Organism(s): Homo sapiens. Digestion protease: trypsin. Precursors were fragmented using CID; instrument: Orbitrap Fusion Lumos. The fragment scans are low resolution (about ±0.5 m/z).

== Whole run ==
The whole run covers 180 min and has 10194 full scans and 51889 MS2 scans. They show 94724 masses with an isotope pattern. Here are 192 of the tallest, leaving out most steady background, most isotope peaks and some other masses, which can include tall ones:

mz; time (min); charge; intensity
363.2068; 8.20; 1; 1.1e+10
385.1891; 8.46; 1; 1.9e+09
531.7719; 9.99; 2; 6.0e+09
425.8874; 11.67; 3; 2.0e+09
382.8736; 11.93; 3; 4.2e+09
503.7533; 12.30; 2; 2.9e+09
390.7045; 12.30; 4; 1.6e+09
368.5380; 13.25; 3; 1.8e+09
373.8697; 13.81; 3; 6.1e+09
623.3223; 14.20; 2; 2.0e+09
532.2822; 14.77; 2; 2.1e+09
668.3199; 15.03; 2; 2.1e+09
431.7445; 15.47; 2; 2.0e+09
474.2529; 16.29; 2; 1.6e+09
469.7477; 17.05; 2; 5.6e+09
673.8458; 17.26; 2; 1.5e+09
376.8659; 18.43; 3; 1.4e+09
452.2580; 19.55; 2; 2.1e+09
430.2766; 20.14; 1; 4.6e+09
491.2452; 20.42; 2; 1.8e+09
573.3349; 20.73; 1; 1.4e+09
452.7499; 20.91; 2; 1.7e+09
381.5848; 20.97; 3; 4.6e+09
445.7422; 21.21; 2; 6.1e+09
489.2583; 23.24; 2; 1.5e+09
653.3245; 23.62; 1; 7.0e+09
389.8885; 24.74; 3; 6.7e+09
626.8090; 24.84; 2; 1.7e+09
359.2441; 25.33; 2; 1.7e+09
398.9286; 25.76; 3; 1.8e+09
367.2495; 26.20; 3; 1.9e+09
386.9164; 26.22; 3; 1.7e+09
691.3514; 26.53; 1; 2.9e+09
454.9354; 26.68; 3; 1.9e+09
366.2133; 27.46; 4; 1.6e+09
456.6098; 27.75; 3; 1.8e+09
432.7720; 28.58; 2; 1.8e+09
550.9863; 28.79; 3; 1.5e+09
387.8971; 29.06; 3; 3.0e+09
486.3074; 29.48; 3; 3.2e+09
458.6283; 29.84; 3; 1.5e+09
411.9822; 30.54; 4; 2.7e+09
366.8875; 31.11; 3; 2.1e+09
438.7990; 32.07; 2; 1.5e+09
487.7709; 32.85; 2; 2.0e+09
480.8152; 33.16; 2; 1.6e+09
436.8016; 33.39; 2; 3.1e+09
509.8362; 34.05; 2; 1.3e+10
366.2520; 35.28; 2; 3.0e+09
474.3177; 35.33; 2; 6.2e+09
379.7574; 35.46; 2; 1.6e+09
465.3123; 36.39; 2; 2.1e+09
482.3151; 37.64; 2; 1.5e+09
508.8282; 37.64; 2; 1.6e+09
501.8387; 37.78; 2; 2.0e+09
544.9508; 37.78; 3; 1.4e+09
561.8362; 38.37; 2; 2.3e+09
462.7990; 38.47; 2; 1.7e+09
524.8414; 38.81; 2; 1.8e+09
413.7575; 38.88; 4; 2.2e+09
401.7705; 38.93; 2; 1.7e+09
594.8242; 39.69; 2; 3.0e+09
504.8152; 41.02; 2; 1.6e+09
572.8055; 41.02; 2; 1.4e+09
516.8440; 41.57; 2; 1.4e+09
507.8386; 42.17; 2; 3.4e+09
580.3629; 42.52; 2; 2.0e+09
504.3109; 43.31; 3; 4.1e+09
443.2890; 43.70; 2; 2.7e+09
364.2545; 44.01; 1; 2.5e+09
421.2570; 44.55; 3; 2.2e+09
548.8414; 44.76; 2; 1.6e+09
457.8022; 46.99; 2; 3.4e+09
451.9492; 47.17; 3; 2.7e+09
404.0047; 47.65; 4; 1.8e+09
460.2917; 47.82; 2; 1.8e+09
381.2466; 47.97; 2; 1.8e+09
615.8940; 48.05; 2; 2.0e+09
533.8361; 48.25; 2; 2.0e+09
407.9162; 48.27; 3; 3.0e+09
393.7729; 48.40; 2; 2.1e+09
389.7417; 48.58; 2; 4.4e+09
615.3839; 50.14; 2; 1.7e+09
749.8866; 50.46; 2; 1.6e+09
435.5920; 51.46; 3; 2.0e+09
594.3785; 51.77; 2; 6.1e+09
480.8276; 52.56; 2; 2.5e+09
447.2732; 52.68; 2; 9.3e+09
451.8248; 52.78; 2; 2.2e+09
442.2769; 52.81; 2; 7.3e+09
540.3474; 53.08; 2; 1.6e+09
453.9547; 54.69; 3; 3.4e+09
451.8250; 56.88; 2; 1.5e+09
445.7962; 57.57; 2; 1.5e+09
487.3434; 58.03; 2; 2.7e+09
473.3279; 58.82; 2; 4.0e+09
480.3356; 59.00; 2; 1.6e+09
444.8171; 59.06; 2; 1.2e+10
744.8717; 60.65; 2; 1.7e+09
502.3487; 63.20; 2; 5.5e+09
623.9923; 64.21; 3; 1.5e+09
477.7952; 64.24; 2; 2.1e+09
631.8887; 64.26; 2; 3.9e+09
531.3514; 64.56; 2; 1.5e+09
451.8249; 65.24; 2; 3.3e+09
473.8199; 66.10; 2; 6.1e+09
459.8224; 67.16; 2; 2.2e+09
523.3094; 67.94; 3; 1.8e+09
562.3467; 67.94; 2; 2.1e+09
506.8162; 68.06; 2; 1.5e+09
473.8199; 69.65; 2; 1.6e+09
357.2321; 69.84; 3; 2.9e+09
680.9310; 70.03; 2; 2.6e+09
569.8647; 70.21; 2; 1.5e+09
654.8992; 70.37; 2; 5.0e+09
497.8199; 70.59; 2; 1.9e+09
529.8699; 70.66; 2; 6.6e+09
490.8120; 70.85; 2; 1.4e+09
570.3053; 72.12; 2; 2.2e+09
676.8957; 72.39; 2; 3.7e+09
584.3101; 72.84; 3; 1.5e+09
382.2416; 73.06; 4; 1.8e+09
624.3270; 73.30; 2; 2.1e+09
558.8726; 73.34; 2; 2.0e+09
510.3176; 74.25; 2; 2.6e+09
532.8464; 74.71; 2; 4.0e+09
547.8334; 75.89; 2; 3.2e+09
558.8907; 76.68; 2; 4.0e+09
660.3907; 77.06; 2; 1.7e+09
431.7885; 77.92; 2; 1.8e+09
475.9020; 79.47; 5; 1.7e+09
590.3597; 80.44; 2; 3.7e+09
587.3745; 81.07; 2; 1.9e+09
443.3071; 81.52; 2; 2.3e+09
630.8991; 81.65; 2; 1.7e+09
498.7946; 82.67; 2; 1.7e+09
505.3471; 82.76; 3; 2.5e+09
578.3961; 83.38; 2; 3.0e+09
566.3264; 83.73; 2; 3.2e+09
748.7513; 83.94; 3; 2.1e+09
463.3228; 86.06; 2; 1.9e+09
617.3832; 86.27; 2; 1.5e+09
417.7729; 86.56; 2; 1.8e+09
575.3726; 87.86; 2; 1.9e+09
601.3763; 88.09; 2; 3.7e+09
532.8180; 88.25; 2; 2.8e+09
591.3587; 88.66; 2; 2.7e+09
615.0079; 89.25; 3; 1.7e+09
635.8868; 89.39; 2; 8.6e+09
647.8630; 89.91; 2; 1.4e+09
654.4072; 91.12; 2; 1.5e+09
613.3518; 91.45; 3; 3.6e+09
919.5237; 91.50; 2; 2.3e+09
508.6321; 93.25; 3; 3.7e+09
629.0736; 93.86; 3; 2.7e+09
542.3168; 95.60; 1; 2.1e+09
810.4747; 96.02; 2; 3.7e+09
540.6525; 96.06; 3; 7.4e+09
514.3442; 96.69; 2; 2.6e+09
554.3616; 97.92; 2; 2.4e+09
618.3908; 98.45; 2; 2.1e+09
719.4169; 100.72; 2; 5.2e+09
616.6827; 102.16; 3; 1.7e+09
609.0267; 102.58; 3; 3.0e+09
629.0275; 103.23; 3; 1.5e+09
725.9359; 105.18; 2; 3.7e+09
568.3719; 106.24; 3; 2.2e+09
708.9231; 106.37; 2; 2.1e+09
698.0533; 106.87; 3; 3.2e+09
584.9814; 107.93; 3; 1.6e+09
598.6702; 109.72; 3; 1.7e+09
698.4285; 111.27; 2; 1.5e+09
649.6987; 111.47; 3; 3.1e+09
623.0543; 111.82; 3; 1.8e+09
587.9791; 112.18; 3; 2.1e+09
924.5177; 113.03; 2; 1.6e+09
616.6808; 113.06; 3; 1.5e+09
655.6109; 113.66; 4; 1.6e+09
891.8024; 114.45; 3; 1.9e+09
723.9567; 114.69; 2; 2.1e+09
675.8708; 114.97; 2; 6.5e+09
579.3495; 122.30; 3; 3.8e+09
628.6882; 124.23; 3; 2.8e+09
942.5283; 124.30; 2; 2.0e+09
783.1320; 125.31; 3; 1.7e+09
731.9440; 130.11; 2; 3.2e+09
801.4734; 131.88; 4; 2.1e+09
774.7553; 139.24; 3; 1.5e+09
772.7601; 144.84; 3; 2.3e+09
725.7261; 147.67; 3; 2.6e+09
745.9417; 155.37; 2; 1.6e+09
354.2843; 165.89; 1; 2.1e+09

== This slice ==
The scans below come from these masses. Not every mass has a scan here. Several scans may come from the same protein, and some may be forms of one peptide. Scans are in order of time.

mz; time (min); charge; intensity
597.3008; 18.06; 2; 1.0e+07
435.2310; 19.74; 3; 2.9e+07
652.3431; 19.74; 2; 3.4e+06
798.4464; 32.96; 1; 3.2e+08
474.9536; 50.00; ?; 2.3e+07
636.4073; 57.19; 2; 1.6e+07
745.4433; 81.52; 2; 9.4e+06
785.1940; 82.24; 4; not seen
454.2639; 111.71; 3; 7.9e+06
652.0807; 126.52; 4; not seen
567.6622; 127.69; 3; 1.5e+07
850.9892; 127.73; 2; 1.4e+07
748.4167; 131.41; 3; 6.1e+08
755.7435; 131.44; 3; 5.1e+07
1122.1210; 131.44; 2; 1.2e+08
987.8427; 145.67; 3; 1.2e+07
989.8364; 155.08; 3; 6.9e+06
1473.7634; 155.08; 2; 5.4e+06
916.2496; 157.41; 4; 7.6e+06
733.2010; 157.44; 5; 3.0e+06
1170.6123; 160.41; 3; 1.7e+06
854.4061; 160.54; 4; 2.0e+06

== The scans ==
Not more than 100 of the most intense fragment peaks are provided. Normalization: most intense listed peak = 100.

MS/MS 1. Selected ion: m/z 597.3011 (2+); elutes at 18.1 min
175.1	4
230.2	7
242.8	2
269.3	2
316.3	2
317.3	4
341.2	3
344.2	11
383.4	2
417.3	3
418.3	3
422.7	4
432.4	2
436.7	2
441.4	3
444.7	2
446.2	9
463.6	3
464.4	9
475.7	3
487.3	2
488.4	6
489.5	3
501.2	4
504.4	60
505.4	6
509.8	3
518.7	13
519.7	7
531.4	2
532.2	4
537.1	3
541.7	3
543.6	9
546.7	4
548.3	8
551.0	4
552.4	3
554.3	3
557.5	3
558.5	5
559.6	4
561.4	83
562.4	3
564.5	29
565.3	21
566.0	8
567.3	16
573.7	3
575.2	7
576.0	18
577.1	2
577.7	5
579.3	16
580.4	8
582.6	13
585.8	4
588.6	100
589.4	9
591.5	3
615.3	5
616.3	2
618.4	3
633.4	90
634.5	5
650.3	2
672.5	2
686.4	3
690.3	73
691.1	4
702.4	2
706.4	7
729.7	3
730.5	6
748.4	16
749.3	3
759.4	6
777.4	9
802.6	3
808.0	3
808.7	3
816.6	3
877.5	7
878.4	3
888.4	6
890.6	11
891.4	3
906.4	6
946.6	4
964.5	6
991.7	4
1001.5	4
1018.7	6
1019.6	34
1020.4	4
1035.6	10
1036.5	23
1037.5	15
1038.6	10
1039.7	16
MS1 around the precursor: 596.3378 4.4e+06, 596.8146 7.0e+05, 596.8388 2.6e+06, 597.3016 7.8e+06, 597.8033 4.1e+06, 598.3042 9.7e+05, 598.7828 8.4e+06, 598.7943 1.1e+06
Match: (+229.16)-SGNSDSIER
Posterior probability: 99%
Labelled peaks:
ion	m/z
parent-H2O++	588.6
b5	690.3
y4	504.4
b8	1019.6
b7	890.6
b6	777.4
y6	706.4
y8	877.5
b6-H2O	759.4
y4 isotope	505.4
b3	488.4
b1	317.3
b8 isotope	1020.4
b5 isotope	691.1
b8-H2O	1001.5
y1	175.1
y3	417.3
y8 isotope	878.4
b5-H2O	672.5
y4-NH3	487.3

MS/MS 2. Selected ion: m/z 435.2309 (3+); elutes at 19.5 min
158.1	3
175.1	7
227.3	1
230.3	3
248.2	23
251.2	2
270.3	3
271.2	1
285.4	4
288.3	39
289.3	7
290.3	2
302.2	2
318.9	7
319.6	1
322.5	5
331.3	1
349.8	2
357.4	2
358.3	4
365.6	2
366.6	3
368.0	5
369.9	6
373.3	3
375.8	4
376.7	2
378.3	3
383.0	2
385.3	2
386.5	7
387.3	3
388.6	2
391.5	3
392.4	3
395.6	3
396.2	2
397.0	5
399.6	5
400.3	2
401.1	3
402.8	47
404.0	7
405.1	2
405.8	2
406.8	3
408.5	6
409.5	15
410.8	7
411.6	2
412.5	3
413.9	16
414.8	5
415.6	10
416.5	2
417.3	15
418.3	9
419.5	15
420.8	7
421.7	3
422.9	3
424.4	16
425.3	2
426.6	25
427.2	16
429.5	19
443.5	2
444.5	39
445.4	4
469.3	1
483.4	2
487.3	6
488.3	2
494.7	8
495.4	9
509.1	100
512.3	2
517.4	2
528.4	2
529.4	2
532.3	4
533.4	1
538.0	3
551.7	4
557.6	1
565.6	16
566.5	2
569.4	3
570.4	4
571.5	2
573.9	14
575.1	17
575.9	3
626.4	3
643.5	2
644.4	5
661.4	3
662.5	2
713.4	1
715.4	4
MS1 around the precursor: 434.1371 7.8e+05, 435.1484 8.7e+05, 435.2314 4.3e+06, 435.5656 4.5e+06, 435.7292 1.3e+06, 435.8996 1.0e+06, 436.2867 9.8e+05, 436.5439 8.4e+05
Match: (+229.16)-QEREDELR
Posterior probability: 99%
Labelled peaks:
ion	m/z
b6++	509.1
y2	288.3
b5++	444.5
parent-H2O+++	429.5
b7++	565.6
y3	417.3
y6++	409.5
y1	175.1
b2	487.3
y4	532.3
b1	358.3
y5	661.4
b2 isotope	488.3
y4 isotope	533.4

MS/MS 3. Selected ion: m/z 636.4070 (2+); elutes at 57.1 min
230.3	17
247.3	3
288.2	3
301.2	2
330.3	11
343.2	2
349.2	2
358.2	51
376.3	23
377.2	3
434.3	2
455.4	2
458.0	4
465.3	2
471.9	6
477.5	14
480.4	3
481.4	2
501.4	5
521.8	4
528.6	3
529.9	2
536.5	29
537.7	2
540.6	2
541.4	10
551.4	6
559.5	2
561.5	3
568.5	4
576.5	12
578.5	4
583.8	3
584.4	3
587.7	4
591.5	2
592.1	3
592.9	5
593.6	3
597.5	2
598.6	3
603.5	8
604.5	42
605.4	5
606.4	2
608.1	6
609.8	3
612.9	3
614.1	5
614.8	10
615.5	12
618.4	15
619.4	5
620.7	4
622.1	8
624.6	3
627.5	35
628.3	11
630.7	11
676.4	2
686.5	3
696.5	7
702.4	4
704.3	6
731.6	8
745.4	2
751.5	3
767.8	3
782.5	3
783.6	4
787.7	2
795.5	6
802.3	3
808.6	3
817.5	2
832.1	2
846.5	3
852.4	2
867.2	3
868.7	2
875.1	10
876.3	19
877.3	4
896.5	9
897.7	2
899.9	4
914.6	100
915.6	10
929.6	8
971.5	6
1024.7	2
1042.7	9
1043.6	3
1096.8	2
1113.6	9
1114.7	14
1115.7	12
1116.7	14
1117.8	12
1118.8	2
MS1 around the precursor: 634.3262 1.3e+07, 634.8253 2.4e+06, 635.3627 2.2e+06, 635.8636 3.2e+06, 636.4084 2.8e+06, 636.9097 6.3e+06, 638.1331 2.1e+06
Match: (+229.16)-QPLQVTK(+229.16)
Posterior probability: 99%
Labelled peaks:
ion	m/z
y6	914.6
b1	358.2
parent-H2O++	627.5
y1	376.3
y2	477.5
y3	576.5
a1	330.3
y6 isotope	915.6
b6	896.5
b4	696.5
b5	795.5
b3-NH3	551.4
b3	568.5
y1 isotope	377.2
y4-H2O	686.5
y3-NH3	559.5
y5	817.5
b2	455.4

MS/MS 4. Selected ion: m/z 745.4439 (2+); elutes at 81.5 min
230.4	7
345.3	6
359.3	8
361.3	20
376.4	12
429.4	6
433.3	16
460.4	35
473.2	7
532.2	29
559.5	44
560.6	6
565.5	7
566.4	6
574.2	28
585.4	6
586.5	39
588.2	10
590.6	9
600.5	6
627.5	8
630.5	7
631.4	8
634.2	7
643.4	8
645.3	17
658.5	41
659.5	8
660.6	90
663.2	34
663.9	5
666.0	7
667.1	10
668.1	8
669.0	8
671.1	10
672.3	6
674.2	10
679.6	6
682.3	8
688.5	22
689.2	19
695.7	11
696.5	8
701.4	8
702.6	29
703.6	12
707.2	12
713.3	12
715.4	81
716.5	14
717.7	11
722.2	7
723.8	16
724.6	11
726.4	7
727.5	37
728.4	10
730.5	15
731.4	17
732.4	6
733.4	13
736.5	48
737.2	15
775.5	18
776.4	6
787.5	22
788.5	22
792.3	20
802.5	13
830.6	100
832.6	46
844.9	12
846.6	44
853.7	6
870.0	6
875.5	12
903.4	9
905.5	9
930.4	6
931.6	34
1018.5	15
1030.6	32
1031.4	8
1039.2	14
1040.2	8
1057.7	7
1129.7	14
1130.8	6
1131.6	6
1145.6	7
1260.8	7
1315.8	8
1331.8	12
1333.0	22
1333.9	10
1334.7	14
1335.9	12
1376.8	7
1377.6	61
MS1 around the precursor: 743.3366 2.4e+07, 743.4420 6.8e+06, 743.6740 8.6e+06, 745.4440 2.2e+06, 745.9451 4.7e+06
Match: (+229.16)-MVVVGN(+0.98)GAVGK(+229.16)
Posterior probability: 99%
Labelled peaks:
ion	m/z
b6	830.6
y5	660.6
b5	715.4
parent-H2O++	736.5
y7	832.6
b3	559.5
b4	658.5
y4-NH3	586.5
b2	460.4
y8	931.6
y9	1030.6
b1	361.3
y6	775.5
y2	433.3
y10	1129.7
b5 isotope	716.5
a6	802.5
y1	376.4
b4 isotope	659.5
y1-NH3	359.3
y10++	565.5
a4	630.5
b9	1057.7
y10 isotope	1130.8
y4-H2O	585.4
b3 isotope	560.6
y6 isotope	776.4

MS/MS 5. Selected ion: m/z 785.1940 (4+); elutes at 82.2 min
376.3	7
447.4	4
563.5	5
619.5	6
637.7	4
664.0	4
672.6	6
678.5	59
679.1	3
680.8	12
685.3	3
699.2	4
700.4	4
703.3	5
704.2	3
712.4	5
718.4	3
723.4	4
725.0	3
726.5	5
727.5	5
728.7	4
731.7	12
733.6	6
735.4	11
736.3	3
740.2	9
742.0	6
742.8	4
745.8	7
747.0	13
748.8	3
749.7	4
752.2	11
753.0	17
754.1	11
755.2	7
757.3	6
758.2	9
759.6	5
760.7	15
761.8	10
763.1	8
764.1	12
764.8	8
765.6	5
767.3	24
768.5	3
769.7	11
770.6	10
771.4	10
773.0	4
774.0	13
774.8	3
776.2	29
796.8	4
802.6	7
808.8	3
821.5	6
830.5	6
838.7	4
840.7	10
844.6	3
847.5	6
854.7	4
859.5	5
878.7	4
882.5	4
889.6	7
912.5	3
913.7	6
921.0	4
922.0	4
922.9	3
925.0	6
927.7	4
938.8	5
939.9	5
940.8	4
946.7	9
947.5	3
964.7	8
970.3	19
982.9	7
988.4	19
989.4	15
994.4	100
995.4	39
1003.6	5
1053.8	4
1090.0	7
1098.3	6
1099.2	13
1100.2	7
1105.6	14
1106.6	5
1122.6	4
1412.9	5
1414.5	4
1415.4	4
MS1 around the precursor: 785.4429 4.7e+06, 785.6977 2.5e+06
Match: (+229.16)-AVYISVQDK(+229.16)EGEK(+229.16)GVNNGGEK(+229.16)
Posterior probability: 99%
Labelled peaks:
ion	m/z
y13+++	678.5
b8	1105.6
y11++	774.0
b14+++ or b9++	731.7
y9++	680.8
a5	735.4
b17+++	840.7
y7 or y20+++	946.7
y1	376.3
y6	847.5
y4	619.5
b8 isotope	1106.6
y8	1003.6

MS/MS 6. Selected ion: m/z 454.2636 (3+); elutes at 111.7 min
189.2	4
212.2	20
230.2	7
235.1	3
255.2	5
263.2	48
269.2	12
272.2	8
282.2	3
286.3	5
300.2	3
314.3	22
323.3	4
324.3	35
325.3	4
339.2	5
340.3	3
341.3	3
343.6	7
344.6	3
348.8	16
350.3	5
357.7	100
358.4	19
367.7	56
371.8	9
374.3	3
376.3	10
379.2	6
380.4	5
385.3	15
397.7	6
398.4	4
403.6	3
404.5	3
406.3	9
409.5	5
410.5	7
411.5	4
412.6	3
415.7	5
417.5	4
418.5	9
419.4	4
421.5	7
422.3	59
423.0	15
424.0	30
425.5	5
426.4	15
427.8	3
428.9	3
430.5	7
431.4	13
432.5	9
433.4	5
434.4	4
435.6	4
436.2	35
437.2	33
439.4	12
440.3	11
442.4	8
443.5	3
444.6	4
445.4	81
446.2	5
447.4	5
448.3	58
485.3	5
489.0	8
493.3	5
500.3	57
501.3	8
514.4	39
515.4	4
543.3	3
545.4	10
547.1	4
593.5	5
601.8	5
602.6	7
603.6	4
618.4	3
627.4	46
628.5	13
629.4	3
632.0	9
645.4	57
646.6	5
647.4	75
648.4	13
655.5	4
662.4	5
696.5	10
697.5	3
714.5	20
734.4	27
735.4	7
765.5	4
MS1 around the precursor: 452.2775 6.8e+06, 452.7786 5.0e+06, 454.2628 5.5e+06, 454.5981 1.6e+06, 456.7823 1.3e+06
Match: (+229.16)-VGQISFDLPR
Posterior probability: 99%
Labelled peaks:
ion	m/z
b5++	357.7
y5	647.4
b6-H2O++	422.3
parent-H2O+++	448.3
y4	500.3
y6++	367.7
b4	627.4
b3	514.4
y5++	324.3
y6	734.4
b5	714.5
b5-H2O++	348.8
y3	385.3
b4 isotope	628.5
b6++	431.4
y5 isotope	648.4
b8++	545.4
b5-H2O	696.5
y4 isotope	501.3
y2	272.2
y6 isotope	735.4
b3 isotope	515.4
b5-H2O isotope	697.5

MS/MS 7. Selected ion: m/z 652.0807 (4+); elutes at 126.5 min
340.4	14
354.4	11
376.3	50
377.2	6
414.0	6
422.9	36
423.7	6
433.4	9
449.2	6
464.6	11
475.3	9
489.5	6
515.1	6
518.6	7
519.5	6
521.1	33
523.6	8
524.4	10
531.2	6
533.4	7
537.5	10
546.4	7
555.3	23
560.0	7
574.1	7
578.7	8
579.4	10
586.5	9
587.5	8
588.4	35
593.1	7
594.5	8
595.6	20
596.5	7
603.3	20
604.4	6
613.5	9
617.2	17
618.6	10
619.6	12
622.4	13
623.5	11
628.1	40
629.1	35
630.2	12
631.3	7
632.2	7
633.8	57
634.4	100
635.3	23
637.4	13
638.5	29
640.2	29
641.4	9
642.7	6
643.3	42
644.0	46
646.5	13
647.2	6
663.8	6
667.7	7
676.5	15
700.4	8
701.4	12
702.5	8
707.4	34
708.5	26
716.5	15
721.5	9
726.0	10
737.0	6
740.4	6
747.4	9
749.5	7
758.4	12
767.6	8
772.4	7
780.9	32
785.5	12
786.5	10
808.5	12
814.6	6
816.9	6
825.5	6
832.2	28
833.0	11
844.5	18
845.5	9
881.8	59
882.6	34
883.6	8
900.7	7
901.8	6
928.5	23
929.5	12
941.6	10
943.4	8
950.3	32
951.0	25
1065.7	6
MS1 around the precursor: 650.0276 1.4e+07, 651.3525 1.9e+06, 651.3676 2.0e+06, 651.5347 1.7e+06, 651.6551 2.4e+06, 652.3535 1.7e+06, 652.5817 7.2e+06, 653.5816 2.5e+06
Match: no peptide assigned

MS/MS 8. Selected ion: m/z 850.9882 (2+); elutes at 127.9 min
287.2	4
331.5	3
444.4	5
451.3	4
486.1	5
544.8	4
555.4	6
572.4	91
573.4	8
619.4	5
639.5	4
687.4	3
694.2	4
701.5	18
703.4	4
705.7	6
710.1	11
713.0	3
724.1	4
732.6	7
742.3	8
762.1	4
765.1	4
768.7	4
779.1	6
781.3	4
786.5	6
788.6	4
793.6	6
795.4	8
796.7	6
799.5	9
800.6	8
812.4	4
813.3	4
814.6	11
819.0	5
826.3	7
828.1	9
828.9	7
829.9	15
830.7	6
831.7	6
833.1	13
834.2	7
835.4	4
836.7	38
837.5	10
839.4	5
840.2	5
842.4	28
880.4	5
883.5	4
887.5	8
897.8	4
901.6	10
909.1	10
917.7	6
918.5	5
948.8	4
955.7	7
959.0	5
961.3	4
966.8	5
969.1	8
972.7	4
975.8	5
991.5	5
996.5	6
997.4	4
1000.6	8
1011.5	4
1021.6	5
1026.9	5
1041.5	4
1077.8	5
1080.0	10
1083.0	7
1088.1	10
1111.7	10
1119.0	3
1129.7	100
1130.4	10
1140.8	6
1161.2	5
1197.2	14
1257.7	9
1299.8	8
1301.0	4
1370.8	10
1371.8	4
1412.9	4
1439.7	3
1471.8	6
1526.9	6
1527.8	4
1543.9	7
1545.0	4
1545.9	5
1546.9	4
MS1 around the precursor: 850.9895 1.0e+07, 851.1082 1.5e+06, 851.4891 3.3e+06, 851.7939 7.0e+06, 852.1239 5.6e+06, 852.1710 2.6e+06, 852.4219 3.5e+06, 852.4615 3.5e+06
Match: (+229.16)-TLQELSIDGLLNR
Posterior probability: 99%
Labelled peaks:
ion	m/z
y10	1129.7
y5 or b3	572.4
b4	701.5
b5	814.6
y12	1370.8
b8-H2O or y10-H2O	1111.7
b6	901.6
y11	1257.7
y8	887.5
y9	1000.6
b10	1299.8
b12	1526.9
b7-H2O	996.5
a5	786.5
b2	444.4
y12 isotope	1371.8
b7-H2O isotope	997.4
b12 isotope	1527.8
b6-H2O	883.5
b10 isotope	1301.0
b11	1412.9
y6	687.4

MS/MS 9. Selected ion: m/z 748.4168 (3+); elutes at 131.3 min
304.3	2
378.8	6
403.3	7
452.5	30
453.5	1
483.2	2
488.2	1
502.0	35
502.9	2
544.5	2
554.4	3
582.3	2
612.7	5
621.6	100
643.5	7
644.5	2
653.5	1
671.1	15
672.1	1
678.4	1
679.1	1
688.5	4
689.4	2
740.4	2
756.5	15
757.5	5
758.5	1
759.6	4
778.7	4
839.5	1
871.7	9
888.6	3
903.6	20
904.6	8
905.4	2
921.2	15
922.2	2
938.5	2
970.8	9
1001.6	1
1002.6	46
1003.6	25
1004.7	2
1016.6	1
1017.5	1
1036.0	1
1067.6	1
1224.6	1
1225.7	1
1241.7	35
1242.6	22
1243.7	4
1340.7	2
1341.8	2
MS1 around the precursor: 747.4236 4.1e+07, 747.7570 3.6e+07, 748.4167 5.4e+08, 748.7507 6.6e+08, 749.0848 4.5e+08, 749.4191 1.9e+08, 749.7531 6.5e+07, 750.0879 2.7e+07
Match: (+229.16)-NTVVLFVPQQEAWVVER
Posterior probability: 99%
Labelled peaks:
ion	m/z
y10++	621.6
b7	1002.6
y10	1241.7
b7++ or y4	502.0
b6++	452.5
b7 isotope	1003.6
y10 isotope	1242.6
b6	903.6
y11++	671.1
b14++	921.2
b5	756.5
b15++	970.8
b13++	871.7
b6 isotope	904.6
b4	643.5
y3	403.3
b5++	378.8
b5 isotope	757.5
b12++	778.7
y5	688.5
y6	759.6
y7	888.6
b4 isotope	644.5
b3	544.5
y11 isotope	1341.8
y11	1340.7
y5 isotope	689.4
y8	1016.6

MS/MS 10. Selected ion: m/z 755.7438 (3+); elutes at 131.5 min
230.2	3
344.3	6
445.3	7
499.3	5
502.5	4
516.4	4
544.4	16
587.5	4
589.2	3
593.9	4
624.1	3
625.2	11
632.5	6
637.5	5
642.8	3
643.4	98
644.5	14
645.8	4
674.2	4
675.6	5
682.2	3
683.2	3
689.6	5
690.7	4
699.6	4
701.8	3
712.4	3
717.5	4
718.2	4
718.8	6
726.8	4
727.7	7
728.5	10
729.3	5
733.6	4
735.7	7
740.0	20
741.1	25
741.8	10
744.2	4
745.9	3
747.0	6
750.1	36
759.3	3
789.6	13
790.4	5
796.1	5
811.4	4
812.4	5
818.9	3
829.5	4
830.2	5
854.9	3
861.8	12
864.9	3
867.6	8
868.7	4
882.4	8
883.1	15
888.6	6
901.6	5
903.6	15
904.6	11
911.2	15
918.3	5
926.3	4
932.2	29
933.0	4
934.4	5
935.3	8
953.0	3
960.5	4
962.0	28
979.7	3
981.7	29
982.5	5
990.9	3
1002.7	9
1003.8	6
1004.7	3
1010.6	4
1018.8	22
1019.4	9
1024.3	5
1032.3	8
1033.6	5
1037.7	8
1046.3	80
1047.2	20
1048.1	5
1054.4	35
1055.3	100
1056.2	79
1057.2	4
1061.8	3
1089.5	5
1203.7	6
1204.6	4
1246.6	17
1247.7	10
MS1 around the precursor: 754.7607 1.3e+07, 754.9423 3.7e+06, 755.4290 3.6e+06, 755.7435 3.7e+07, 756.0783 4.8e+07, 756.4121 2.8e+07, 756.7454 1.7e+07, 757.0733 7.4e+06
Compared with scan 9, this peptide measures about 21.98 Da heavier. Shared peaks include that scan's b3, b4, b6 and b7. Moved by the same mass, divided by the ion's charge: scan 9's b12++ to 789.6, b14++ to 932.2, b15++ to 981.7, y10++ to 632.5.
Match: (+229.16)-NTVVLFVPQQEAWVVER with a sodium ion in place of a proton (+21.982 Da); the site is not settled
Posterior probability: 90%
Labelled peaks:
ion	m/z
b4	643.4
b16++	1046.3
parent-H2O+++	750.1
b14++	932.2
b15++	981.7
y10-NH3	1246.6
b3	544.4
y15++	911.2
b6	903.6
b4 isotope	644.5
b12++	789.6
y14++	861.8
b6 isotope	904.6
a5	728.5
y10-NH3 isotope	1247.7
b7	1002.7
b2	445.3
y10++	632.5
b7 isotope	1003.8
b1	344.3
y4	502.5
a3	516.4

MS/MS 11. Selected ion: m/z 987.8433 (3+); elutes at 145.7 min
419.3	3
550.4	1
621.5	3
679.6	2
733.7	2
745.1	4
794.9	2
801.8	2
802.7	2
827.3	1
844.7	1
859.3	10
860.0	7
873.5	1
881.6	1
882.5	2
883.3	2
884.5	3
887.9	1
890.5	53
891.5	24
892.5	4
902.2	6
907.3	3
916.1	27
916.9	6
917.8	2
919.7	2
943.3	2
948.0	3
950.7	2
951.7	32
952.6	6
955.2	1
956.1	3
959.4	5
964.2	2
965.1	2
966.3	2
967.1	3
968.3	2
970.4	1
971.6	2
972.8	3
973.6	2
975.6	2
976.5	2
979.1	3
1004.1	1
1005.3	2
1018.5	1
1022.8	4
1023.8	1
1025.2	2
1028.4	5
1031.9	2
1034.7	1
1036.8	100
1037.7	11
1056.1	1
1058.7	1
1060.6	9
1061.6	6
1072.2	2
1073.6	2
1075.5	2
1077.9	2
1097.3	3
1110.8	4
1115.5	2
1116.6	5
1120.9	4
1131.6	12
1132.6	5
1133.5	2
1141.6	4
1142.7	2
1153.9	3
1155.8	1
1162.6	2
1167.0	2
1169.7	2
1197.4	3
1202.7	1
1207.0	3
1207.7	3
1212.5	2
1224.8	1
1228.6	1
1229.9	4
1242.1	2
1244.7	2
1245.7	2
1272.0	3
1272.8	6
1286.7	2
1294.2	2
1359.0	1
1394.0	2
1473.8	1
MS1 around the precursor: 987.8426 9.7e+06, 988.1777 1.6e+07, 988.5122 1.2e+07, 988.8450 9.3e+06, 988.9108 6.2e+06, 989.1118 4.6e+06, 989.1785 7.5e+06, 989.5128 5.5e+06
Match: (+229.16)-HSQDLAFLSM(+15.99)LNDIAAVPATAMPFR
Posterior probability: 99%
Labelled peaks:
ion	m/z
b17++	1036.8
y8	890.5
b15++	951.7
b14++	916.1
y8 isotope	891.5
y11	1131.6
b13++	859.3
y10	1060.6
y10 isotope	1061.6
y11 isotope	1132.6
b19++	1120.9
b11++	745.1
b8	1141.6
y3	419.3
y5	621.5
b8 isotope	1142.7
y12	1244.7
y12 isotope	1245.7

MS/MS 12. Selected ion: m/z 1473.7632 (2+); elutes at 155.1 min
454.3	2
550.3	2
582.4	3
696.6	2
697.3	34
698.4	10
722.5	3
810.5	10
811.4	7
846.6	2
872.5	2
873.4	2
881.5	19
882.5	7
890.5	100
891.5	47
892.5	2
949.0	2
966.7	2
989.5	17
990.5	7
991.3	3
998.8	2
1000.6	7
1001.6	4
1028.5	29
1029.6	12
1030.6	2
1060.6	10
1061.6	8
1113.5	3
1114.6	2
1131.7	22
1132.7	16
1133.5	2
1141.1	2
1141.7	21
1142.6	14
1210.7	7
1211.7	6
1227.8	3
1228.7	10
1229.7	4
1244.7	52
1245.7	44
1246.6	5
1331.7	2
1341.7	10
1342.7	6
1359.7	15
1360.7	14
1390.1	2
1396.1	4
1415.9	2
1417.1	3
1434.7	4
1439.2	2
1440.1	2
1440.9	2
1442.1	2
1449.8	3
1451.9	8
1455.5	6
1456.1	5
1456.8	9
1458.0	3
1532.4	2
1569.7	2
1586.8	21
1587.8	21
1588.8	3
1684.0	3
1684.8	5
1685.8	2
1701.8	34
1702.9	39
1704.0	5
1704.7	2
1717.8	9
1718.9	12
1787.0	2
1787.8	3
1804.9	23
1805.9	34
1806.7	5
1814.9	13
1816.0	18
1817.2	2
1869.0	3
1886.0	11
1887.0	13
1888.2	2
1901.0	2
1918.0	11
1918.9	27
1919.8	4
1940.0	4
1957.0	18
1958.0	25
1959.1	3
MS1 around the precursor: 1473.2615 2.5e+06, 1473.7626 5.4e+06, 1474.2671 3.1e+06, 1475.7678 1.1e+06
Match: (+229.16)-HSQDLAFLSMLNDIAAVPATAMPFR selected as M+1
Posterior probability: 98%
Labelled peaks:
ion	m/z
y8	890.5
y12	1244.7
y8 isotope	891.5
y12 isotope	1245.7
b13 isotope	1702.9
b4	697.3
b13	1701.8
b7	1028.5
b16 isotope	1958.0
y17	1804.9
y11	1131.7
b8	1141.7
y15 or b12	1586.8
b6	881.5
b16	1957.0
y9	989.5
y11 isotope	1132.7
b10 or y13	1359.7
b8 isotope	1142.6
b14	1814.9
b15 isotope	1887.0
b7 isotope	1029.6
b15	1886.0
y18	1918.0
b5	810.5
b9	1228.7
y10	1060.6
b10-H2O or y13-H2O	1341.7
b4 isotope	698.4
y16	1717.8
y10 isotope	1061.6
b6 isotope	882.5
b9-H2O	1210.7
a7	1000.6
b5 isotope	811.4
y9 isotope	990.5
b13-NH3	1684.8
b16-NH3	1940.0
b9 isotope	1229.7
y6	722.5
b3	582.4
y17-NH3	1787.8
b15-NH3	1869.0
y8-H2O	872.5
b2	454.3
y18-NH3	1901.0
y4	550.3
b13-NH3 isotope	1685.8
a10	1331.7

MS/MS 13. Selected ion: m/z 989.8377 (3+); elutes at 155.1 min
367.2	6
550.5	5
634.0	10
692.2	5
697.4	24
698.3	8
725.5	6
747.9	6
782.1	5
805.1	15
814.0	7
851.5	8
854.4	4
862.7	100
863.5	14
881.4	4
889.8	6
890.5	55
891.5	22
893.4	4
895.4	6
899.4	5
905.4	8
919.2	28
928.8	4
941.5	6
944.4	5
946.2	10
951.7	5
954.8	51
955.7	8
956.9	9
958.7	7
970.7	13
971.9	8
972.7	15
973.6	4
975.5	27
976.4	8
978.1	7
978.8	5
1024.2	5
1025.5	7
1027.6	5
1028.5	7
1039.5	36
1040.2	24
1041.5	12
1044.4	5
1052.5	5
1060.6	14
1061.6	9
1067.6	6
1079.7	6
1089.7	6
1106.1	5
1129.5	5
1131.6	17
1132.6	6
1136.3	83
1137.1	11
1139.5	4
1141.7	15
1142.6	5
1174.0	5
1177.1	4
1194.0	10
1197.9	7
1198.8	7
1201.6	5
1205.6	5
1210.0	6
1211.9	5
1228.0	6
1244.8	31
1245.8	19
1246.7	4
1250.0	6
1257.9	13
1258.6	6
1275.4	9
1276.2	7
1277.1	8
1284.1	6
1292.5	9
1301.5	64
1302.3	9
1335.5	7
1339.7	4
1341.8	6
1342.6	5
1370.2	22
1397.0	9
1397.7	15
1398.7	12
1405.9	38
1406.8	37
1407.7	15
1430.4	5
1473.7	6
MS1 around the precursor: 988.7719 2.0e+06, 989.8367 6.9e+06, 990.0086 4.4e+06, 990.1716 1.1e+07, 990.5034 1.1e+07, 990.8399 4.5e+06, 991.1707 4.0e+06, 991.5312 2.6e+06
Match: not identified

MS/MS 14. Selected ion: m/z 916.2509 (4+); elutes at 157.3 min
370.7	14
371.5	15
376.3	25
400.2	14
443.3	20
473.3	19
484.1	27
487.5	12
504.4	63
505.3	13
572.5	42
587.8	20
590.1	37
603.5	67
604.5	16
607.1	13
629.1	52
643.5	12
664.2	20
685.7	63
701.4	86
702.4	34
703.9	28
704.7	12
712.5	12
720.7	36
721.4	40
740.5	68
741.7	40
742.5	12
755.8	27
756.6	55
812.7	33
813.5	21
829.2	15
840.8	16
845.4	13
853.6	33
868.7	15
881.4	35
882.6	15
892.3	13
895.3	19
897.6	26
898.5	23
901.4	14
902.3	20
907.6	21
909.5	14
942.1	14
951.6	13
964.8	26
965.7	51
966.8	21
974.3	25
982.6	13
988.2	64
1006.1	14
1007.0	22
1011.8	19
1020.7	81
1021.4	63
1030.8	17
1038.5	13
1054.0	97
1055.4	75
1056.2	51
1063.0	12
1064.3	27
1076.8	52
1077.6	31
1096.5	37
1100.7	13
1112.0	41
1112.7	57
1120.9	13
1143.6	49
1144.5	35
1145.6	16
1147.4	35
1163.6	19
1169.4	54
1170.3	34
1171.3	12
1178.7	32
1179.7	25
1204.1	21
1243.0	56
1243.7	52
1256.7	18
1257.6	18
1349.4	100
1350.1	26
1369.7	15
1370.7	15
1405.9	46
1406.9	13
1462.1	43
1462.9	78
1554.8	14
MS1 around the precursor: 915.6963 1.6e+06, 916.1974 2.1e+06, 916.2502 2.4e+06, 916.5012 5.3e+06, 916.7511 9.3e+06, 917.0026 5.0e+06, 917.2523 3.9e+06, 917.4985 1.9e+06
Match: (+229.16)-QDLDPVMDLLALYQGHLANFPDIIHVQK(+229.16)
Posterior probability: 99%
Labelled peaks:
ion	m/z
b4	701.4
y16++	1055.4
y4	740.5
y3	603.5
y24+++	988.2
y2	504.4
b20++	1243.0
b19++	1169.4
b17++	1076.8
b8	1143.6
b24++	1462.1
y17++ or b18++	1112.0
y4 isotope	741.7
y8++	590.1
b8 isotope	1144.5
y18++	1147.4
b4 isotope	702.4
y12++	812.7
y5	853.6
y8	1178.7
y26+++	1064.3
y6++	484.1
y15-H2O++	964.8
b6	897.6
y8 isotope	1179.7
y1	376.3
b2	473.3
b9	1256.7
b9 isotope	1257.6
y3 isotope	604.5
y20+++	840.8
b10 isotope	1370.7
b10	1369.7
y14++	909.5
y14+++	607.1
b15++	951.6
y2 isotope	505.3

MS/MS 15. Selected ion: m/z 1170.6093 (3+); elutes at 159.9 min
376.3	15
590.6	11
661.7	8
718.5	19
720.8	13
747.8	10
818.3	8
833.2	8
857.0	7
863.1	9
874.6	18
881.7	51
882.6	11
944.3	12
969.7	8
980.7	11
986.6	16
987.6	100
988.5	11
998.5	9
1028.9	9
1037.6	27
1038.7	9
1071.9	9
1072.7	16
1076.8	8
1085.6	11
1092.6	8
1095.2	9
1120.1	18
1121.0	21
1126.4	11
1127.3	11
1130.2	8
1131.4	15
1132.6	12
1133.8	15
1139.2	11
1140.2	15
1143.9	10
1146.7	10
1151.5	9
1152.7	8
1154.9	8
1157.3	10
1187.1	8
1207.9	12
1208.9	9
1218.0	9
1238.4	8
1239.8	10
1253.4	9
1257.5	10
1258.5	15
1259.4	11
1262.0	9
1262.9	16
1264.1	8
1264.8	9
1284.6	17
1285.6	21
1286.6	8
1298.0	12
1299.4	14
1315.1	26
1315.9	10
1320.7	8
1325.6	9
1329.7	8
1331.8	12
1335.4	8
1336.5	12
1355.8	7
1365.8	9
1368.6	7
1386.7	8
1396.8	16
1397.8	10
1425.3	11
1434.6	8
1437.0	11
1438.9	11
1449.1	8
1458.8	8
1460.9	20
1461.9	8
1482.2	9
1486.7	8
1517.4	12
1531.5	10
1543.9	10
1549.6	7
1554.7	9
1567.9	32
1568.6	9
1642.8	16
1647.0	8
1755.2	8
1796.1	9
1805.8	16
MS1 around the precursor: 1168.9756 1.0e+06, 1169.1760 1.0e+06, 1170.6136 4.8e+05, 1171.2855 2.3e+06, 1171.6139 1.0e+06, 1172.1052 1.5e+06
Match: (+229.16)-DSN(+0.98)TILLPSNPGDVTSMVAQAMGVYGALTK(+229.16)
Posterior probability: 85%
Runners-up: (+229.16)-DSNTILLPSN(+0.98)PGDVTSMVAQAMGVYGALTK(+229.16) (confidence 5%)
Same sequence; the site is what is uncertain.
Labelled peaks (top candidate):
ion	m/z
b7	987.6
y6	881.7
b29++	1567.9
y8	1037.6
b24++	1315.1
b10	1285.6
b27++	1460.9
y5	718.5
b6	874.6
b25++	1396.8
y1	376.3
b28++	1517.4
b7 isotope	988.5
b20-H2O++	1127.3
y7	980.7
b26++	1425.3
y12	1438.9
y6 isotope	882.6
y3	590.6
y10	1239.8
b11-NH3	1365.8
b13	1554.7
y27++	1482.2
y8 isotope	1038.7
y17-H2O++ or b7-H2O	969.7
b15	1755.2
y4	661.7
b10 isotope	1286.6

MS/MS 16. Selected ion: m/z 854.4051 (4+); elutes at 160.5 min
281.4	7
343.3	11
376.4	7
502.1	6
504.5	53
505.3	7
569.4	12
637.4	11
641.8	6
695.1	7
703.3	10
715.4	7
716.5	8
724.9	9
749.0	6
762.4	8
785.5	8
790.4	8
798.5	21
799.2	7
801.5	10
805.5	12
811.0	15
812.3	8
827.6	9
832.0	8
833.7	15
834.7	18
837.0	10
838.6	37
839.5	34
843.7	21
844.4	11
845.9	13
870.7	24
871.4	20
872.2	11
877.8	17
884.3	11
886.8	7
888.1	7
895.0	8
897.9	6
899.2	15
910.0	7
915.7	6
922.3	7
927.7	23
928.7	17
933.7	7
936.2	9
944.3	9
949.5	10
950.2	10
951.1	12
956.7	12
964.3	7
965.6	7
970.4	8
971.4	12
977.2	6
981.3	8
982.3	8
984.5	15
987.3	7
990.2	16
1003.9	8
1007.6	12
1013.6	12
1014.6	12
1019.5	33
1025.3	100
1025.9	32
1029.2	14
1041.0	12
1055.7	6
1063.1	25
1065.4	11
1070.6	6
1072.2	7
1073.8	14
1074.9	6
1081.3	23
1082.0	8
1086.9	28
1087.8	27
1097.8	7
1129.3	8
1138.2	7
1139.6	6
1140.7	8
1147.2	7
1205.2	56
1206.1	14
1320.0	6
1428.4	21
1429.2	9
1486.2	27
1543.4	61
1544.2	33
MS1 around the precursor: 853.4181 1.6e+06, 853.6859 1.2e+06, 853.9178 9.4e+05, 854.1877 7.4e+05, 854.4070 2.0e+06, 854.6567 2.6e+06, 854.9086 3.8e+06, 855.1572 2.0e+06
Match: (+229.16)-LPESENLQEFWDNLIGGVDMVTDDDRR with a sodium ion in place of a proton (+21.982 Da) (unlocalised)
Posterior probability: 40%
Labelled peaks:
ion	m/z
y26+++	1025.3
y8++	504.5
y15++	838.6
b13++	927.7
y22+++	877.8
y18++	1073.8
b3	569.4
y8	1007.6
b1	343.3
y13++	724.9
b5	785.5
b8	1140.7
b18++	1147.2
b17++	1097.8
y16-H2O++	897.9

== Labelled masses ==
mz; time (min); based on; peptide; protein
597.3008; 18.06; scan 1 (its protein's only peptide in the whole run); (+229.16)-SGNSDSIER; APTX (rests on one peptide)
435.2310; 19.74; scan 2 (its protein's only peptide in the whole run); (+229.16)-QEREDELR; CLASRP (rests on one peptide)
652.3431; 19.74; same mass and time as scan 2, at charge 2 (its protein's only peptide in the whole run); (+229.16)-QEREDELR; CLASRP (rests on one peptide)
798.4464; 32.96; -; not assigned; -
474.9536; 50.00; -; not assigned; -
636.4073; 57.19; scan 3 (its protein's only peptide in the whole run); (+229.16)-QPLQVTK(+229.16); MCRS1 (rests on one peptide)
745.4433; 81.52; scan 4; (+229.16)-MVVVGN(+0.98)GAVGK(+229.16); RAB23
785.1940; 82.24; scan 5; (+229.16)-AVYISVQDK(+229.16)EGEK(+229.16)GVNNGGEK(+229.16); PBDC1
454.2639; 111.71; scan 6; (+229.16)-VGQISFDLPR; AFG3L2
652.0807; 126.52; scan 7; not assigned; -
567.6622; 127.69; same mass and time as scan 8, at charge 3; (+229.16)-TLQELSIDGLLNR; PAXBP1
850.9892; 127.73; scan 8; (+229.16)-TLQELSIDGLLNR; PAXBP1
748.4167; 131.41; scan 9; (+229.16)-NTVVLFVPQQEAWVVER; STOML2
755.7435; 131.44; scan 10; (+229.16)-NTVVLFVPQQEAWVVER with a sodium ion in place of a proton (+21.982 Da) (unlocalised); STOML2
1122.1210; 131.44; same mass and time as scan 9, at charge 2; (+229.16)-NTVVLFVPQQEAWVVER; STOML2
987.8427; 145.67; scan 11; (+229.16)-HSQDLAFLSM(+15.99)LNDIAAVPATAMPFR; FASN
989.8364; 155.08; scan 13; not assigned; -
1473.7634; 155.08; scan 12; (+229.16)-HSQDLAFLSMLNDIAAVPATAMPFR selected as M+1; FASN
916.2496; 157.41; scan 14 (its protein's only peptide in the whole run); (+229.16)-QDLDPVMDLLALYQGHLANFPDIIHVQK(+229.16); SNX18 (rests on one peptide)
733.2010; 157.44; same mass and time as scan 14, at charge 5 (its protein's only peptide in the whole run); (+229.16)-QDLDPVMDLLALYQGHLANFPDIIHVQK(+229.16); SNX18 (rests on one peptide)
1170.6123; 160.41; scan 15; (+229.16)-DSN(+0.98)TILLPSNPGDVTSMVAQAMGVYGALTK(+229.16) (site uncertain); STOML2
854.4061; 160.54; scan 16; (+229.16)-LPESENLQEFWDNLIGGVDMVTDDDRR, carrying a sodium ion in place of a proton (+21.982 Da) at an undetermined site (only a guess); FASN, if the peptide is right

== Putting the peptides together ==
- Scans 9, 10 and 15: 2 peptides of Stomatin-like protein 2, mitochondrial (STOML2, Q9UJZ1). These scans cover residues 35-51 and 292-321 of its 356 residues.